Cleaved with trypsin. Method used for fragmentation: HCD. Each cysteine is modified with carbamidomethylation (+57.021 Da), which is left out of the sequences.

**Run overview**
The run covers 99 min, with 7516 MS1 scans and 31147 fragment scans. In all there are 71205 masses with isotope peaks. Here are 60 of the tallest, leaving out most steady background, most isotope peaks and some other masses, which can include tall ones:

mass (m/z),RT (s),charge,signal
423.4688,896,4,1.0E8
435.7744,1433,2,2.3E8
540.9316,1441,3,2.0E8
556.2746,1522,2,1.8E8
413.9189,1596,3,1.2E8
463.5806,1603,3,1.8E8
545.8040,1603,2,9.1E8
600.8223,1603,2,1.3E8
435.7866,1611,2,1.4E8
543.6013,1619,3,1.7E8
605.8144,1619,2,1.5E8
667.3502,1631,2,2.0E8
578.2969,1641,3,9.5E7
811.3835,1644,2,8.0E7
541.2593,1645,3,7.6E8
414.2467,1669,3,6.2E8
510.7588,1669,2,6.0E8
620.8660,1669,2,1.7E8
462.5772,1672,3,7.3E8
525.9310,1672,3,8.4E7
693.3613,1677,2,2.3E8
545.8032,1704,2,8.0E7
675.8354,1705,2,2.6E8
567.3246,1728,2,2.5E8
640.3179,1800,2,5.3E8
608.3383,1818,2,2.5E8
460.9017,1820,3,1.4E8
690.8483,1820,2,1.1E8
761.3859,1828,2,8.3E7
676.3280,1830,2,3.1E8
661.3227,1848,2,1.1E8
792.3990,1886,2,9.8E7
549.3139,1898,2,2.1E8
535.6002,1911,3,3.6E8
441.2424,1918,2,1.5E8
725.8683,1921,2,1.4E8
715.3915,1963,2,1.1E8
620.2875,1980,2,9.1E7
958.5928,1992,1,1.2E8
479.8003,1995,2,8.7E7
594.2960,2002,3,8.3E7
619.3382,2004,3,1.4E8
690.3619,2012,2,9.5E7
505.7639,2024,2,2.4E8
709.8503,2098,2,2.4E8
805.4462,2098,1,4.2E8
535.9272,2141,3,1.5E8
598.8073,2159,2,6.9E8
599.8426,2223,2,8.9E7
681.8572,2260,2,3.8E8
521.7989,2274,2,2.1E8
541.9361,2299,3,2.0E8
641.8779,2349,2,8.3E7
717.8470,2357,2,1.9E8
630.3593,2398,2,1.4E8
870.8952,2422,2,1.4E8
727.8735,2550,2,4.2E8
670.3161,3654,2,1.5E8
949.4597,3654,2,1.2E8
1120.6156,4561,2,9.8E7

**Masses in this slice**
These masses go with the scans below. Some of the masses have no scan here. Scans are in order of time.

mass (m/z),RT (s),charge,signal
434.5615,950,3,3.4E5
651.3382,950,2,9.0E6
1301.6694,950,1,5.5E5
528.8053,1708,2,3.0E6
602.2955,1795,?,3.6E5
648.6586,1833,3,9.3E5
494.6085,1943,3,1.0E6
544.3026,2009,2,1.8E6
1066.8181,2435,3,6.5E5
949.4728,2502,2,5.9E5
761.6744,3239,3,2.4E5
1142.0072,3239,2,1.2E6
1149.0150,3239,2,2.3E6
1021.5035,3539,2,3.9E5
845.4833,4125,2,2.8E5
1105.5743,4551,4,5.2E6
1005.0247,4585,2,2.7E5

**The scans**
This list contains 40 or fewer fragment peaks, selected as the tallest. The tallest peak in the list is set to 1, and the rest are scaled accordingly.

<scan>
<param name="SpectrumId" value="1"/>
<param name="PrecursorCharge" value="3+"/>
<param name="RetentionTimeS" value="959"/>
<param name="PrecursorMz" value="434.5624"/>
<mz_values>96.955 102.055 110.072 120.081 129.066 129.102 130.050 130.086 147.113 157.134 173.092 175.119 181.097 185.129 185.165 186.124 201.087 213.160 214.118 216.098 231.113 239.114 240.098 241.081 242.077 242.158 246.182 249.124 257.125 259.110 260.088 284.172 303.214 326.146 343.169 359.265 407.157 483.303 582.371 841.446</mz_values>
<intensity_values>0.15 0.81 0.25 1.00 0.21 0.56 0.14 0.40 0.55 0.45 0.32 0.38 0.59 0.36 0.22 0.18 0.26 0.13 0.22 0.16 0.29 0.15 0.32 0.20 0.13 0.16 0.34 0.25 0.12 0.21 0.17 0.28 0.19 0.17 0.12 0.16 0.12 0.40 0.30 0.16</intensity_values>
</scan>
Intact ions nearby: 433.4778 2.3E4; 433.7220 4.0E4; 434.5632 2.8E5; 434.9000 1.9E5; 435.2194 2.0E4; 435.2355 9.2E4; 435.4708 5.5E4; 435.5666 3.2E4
Candidate: QQSQEENVIVK
Reliability: 90%
Peaks accounted for:
y1 147.113
y2 246.182
y3 359.265
b2 257.125
y1-H2O 129.102
y1-NH3 130.086
b2-H2O 239.114
b2-NH3 240.098
b3-H2O 326.146
imm. E 102.055

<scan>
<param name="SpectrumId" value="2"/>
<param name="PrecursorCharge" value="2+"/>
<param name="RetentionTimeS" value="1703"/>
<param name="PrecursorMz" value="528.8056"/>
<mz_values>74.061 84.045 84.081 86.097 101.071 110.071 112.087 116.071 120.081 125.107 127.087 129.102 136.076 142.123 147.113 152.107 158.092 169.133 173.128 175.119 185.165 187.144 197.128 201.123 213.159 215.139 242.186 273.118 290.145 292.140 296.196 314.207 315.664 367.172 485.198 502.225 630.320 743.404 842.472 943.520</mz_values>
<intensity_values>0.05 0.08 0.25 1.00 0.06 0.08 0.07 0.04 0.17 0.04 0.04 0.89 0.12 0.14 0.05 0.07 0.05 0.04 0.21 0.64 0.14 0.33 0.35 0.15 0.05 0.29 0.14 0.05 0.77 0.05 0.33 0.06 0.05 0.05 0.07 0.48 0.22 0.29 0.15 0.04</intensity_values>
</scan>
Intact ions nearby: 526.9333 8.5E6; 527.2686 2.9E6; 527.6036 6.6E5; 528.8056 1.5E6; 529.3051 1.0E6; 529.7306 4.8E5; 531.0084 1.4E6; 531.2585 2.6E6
Candidate: LTVLKPDDR
Reliability: 99%
Peaks accounted for:
y1 175.119
y2 290.145
y4 502.225
y5 630.320
y5++ 315.664
y6 743.404
y7 842.472
y8 943.520
b2 215.139
b3 314.207
y1-NH3 158.092
y2-NH3 273.118
y4-NH3 485.198
b2-H2O 197.128
b3-H2O 296.196
a2 187.144
TV-CO internal 173.128
VL-CO internal 185.165
TV internal 201.123
VL internal 213.159
LK internal 242.186
imm. T 74.061
imm. K-NH3 84.081
imm. L/I 86.097
imm. R-NH3 112.087

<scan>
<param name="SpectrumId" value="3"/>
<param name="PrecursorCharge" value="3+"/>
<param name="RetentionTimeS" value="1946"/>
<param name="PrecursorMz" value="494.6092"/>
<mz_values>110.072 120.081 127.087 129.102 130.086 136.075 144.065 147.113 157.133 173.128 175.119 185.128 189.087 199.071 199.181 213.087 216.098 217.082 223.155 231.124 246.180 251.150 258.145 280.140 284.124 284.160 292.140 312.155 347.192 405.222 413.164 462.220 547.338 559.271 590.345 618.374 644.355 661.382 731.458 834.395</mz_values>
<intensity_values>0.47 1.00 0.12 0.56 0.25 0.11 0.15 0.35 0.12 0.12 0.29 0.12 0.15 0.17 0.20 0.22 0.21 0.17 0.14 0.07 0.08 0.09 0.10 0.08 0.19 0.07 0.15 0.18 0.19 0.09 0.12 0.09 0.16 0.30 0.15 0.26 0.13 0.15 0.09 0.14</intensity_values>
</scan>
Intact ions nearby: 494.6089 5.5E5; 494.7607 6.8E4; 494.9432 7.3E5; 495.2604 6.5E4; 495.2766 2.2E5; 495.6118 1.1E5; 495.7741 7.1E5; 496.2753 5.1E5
Candidate: LLK[+43.0058]HIGAFPDAEK
Reliability: 30%
Competing matches: [+43.0058]-LLKHIGAFPDAEK, probability 5%
Positional isomers that this scan does not fully resolve.
Fragments explained for the first candidate:
y1 147.113
y3 347.192
y4 462.220
y5 559.271
y5++ 280.140
y8 834.395
y1-H2O 129.102
y1-NH3 130.086
y2-H2O 258.145
a2 199.181
PD internal 213.087
HI-CO internal 223.155
HI internal 251.150
PDA internal 284.124
PDAE internal 413.164
imm. H 110.072
imm. F 120.081

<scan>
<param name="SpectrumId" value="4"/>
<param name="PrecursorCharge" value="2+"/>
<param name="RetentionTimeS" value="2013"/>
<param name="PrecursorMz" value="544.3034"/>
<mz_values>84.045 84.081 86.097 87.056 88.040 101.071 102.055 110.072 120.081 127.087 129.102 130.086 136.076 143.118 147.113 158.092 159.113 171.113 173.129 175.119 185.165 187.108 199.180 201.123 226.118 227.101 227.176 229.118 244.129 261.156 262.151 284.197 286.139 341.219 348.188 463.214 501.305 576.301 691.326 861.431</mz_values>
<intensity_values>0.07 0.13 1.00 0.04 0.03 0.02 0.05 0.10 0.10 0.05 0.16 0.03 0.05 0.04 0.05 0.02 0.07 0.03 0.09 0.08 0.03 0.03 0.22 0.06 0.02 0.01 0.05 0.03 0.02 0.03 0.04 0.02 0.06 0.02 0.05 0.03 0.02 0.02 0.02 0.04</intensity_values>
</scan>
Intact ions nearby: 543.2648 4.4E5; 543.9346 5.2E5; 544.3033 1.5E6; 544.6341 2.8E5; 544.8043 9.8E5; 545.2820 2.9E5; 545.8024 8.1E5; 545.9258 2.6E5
Candidate: IIGIDIDSNK
Reliability: 99%
Peaks accounted for:
y1 147.113
y2 261.156
y3 348.188
y4 463.214
y5 576.301
y6 691.326
y8 861.431
b2 227.176
b3 284.197
y1-H2O 129.102
y1-NH3 130.086
y2-NH3 244.129
a2 199.180
IG-CO internal 143.118
IG internal 171.113
ID-CO internal 201.123
ID internal 229.118
GID internal 286.139
imm. K-NH3 84.081
imm. L/I 86.097
imm. N 87.056
imm. D 88.040

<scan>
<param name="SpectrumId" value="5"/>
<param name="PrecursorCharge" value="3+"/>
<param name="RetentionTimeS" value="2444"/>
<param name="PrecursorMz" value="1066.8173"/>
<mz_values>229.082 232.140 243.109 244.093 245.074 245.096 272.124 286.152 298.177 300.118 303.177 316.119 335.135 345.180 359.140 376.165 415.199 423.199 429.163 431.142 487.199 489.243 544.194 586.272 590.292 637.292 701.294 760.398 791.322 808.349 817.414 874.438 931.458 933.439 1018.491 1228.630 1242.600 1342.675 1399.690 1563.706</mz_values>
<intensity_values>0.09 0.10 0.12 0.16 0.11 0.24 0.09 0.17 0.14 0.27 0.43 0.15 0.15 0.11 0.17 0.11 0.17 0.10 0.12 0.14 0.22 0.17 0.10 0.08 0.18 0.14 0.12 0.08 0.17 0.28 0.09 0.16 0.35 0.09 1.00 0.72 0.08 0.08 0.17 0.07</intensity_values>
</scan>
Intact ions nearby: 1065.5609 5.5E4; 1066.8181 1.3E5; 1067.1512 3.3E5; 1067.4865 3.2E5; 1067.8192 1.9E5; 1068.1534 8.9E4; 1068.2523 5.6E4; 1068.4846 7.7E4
Candidate: KTDEYGNPM[+15.9949]NQVDQYGNPISGGGGLTGEAGR
Reliability: 99%
Peaks accounted for:
y2 232.140
y3 303.177
y5 489.243
y6 590.292
y8 760.398
y9 817.414
y10 874.438
y11 931.458
y12 1018.491
y14 1228.630
y15 1342.675
y16 1399.690
b3 345.180
b5 637.292
b7 808.349
y3-NH3 286.152
y4-NH3 415.199
b7-NH3 791.322
NQ internal 243.109
DQ internal 244.093
PM[+15.9949] internal 245.096
PIS internal 298.177
YGN internal 335.135
NPM[+15.9949] internal 359.140
PM[+15.9949]NQ internal 487.199
PM[+15.9949]NQVD internal 701.294

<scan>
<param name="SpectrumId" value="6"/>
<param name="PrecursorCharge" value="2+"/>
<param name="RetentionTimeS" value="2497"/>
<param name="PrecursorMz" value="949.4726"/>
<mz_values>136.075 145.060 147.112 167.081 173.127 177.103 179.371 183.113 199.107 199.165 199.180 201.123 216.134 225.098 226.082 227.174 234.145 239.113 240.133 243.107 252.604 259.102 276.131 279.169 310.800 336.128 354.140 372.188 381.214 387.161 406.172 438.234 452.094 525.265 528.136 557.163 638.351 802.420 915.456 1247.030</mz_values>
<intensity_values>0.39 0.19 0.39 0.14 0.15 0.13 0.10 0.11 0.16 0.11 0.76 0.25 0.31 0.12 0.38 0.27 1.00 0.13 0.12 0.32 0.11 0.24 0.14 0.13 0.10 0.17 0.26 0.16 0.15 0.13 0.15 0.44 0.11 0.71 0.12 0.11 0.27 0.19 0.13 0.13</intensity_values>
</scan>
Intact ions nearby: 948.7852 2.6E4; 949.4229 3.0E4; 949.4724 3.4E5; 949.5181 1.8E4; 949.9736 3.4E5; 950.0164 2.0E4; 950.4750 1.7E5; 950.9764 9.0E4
Candidate: LLSGNQNQQNYLSGFSK
Reliability: 99%
Peaks accounted for:
y1 147.112
y2 234.145
y3 381.214
y4 438.234
y5 525.265
y6 638.351
y8 915.456
b2 227.174
y2-H2O 216.134
a2 199.180
SG internal 145.060
LS-CO internal 173.127
LS-H2O internal 183.113
LS internal 201.123
NQ internal 243.107
SGN internal 259.102
LSGN internal 372.188
SGNQ internal 387.161
QNY internal 406.172
imm. Y 136.075

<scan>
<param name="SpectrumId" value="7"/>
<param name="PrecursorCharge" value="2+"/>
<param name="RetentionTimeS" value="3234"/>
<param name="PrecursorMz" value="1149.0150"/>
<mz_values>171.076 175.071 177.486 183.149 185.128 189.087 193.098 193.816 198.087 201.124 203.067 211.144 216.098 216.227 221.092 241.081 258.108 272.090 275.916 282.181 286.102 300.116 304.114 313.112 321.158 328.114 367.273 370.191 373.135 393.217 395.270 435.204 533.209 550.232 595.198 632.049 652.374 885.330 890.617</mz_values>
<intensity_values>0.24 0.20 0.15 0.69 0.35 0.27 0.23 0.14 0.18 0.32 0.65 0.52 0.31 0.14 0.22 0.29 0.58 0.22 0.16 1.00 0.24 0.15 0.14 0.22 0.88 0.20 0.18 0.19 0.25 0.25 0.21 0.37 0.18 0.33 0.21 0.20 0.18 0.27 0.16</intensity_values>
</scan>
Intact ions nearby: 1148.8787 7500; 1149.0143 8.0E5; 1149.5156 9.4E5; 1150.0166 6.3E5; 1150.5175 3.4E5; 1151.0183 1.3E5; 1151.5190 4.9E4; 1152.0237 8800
Candidate: unassigned

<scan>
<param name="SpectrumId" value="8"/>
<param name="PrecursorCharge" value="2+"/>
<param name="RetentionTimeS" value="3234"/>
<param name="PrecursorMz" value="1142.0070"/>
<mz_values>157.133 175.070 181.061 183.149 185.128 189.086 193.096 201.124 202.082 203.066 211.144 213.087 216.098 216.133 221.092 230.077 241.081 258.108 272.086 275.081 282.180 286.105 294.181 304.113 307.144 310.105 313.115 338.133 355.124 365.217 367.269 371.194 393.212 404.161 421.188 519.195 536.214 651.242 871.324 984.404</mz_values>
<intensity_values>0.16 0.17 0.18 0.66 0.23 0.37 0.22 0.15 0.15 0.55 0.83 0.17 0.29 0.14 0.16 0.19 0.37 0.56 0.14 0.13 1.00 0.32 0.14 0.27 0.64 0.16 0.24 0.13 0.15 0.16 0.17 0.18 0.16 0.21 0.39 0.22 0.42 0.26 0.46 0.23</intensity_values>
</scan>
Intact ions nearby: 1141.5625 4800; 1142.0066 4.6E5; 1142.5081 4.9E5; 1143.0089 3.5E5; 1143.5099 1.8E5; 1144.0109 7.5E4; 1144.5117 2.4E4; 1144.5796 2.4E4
Candidate: TSDSQEPLAIAADIGYDDNCK
Reliability: 90%
Peaks accounted for:
y2 307.144
y3 421.188
y4 536.214
y5 651.242
y7 871.324
y8 984.404
b2 189.086
b3 304.113
b5 519.195
y3-NH3 404.161
b3-H2O 286.105
AAD internal 258.108
PLA internal 282.180
IAAD internal 371.194

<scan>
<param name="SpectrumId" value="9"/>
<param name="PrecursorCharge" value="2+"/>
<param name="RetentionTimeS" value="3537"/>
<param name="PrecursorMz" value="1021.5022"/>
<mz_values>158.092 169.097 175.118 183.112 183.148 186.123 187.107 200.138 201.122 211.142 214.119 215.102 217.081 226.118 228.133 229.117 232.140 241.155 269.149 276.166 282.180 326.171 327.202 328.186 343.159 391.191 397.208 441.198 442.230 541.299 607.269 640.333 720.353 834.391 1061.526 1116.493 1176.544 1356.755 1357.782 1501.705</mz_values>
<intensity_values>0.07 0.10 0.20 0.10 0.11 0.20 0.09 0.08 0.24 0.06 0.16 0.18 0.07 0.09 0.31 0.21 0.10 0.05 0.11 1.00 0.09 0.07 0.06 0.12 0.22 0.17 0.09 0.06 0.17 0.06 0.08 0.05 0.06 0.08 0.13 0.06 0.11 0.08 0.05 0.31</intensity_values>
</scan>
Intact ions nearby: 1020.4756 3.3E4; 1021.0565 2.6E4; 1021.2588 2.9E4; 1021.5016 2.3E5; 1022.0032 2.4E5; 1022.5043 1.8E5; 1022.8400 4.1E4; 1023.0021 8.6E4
Candidate: VDLNVPLDDNLNITDDTR
Reliability: 99%
Peaks accounted for:
y1 175.118
y2 276.166
y3 391.191
y5 607.269
y6 720.353
y7 834.391
y9 1061.526
y10 1176.544
y13 1501.705
b2 215.102
b3 328.186
b4 442.230
b5 541.299
y1-NH3 158.092
a2 187.107
PL-CO internal 183.148
NV-CO internal 186.123
LN-CO internal 200.138
DL-CO internal 201.122
PL internal 211.142
NV internal 214.119
TD internal 217.081
LN internal 228.133
DL internal 229.117
PLD internal 326.171
LNV internal 327.202
DLN internal 343.159
PLDD internal 441.198

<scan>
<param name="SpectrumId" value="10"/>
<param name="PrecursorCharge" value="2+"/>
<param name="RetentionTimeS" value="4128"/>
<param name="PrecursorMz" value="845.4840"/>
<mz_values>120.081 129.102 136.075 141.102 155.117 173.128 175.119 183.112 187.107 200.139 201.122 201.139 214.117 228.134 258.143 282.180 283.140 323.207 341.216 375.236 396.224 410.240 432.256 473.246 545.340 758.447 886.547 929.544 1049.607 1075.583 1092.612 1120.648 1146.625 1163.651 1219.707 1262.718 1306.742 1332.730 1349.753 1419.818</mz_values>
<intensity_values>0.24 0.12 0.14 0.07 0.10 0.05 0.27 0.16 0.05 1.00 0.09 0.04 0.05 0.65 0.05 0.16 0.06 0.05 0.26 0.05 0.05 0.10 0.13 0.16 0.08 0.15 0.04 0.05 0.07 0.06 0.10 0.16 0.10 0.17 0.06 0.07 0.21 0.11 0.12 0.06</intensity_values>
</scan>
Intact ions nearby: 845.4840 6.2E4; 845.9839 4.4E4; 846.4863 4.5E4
Candidate: NLLSVAYK[+43.0058]NVIGSLR
Reliability: 45%
Competing matches: NLISVAYK[+43.0058]NVIGSLR, probability 45%
I/L variants: identical fragment masses.
Fragments explained for the first candidate:
y1 175.119
y3 375.236
y4 432.256
y5 545.340
y7 758.447
y8 929.544
y9 1092.612
y10 1163.651
y11 1262.718
y12 1349.753
b2 228.134
b3 341.216
y9-NH3 1075.583
y10-NH3 1146.625
y12-NH3 1332.730
b3-H2O 323.207
b4-H2O 410.240
a2 200.139
LS-CO internal 173.128
LS-H2O internal 183.112
SV internal 187.107
LS internal 201.122
NV internal 214.117
SVA internal 258.143
imm. Y 136.075

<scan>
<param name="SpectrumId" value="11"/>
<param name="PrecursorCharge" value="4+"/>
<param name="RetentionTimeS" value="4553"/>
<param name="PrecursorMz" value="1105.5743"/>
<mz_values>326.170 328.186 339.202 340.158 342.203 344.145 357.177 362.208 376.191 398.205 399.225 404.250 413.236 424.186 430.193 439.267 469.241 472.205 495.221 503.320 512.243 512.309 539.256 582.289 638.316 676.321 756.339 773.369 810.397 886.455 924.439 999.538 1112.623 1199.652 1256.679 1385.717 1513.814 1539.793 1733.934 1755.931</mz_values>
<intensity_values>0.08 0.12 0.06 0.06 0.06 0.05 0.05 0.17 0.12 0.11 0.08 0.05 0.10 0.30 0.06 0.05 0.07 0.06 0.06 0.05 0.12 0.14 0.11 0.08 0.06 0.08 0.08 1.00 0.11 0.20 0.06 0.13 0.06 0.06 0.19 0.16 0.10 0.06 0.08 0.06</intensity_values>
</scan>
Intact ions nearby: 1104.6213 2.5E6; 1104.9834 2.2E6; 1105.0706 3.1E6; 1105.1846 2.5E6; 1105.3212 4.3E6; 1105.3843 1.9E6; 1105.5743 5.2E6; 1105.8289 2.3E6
Candidate: FFEITPKRNPQLQDLNIFVNYVEIN[+0.9840]EGSLLLPHYNSR
Reliability: 30%
Competing matches: FFEITPKRNPQLQDLN[+0.9840]IFVNYVEINEGSLLLPHYNSR, probability 10%; FFEITPKRNPQLQDLNIFVN[+0.9840]YVEINEGSLLLPHYNSR, probability 10%; FFEITPKRN[+0.9840]PQLQDLNIFVNYVEINEGSLLLPHYNSR, probability 10%
Positional isomers that this scan does not fully resolve.
Fragments explained for the first candidate:
y3 376.191
y4 539.256
y5 676.321
y6 773.369
y7 886.455
y8 999.538
y9 1112.623
y10 1199.652
y11 1256.679
y12 1385.717
b3 424.186
b5 638.316
y6-NH3 756.339
PQL internal 339.202
VEI internal 342.203
LQD internal 357.177
PQLQD internal 582.289

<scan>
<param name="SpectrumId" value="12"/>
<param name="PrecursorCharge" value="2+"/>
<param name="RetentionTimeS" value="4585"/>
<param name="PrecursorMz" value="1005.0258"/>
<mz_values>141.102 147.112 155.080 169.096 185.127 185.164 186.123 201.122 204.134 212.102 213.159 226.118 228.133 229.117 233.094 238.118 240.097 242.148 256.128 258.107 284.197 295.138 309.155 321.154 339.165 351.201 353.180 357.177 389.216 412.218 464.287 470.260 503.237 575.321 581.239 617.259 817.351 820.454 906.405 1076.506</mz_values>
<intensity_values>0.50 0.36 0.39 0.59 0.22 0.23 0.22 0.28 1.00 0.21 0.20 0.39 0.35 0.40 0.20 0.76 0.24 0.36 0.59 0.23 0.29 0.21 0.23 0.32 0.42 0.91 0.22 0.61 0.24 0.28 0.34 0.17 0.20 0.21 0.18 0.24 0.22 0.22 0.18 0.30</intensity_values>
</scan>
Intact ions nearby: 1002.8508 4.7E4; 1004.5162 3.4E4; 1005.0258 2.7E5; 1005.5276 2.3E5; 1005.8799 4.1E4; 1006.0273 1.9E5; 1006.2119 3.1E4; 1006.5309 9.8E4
Candidate: APGTTMEFAVAIVEQLFGK
Reliability: 99%
Peaks accounted for:
y1 147.112
y2 204.134
y3 351.201
y4 464.287
y7 820.454
b2 169.096
b3 226.118
b9 906.405
b11 1076.506
y2-H2O 186.123
y5-NH3 575.321
b4-H2O 309.155
b8-H2O 817.351
a2 141.102
PGT-H2O internal 238.118
AVA internal 242.148
PGT internal 256.128
VAI internal 284.197
VEQ-H2O internal 339.165
VEQ internal 357.177
QLF internal 389.216
IVEQ internal 470.260
PGTTME internal 617.259

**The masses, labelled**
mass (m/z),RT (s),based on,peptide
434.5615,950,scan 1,QQSQEENVIVK
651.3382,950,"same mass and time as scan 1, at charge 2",QQSQEENVIVK
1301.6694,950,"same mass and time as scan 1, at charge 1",QQSQEENVIVK
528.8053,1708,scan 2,LTVLKPDDR
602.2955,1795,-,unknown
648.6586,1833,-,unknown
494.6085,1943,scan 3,LLK[+43.0058]HIGAFPDAEK (only a guess)
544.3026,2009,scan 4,IIGIDIDSNK
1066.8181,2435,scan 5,KTDEYGNPM[+15.9949]NQVDQYGNPISGGGGLTGEAGR
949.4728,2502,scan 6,LLSGNQNQQNYLSGFSK
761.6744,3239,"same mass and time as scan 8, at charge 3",TSDSQEPLAIAADIGYDDNCK
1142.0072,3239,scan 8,TSDSQEPLAIAADIGYDDNCK
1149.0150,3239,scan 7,unknown
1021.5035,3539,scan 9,VDLNVPLDDNLNITDDTR
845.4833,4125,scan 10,NLLSVAYK[+43.0058]NVIGSLR (I or L uncertain)
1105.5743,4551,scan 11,FFEITPKRNPQLQDLNIFVNYVEIN[+0.9840]EGSLLLPHYNSR (only a guess)
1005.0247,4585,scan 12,APGTTMEFAVAIVEQLFGK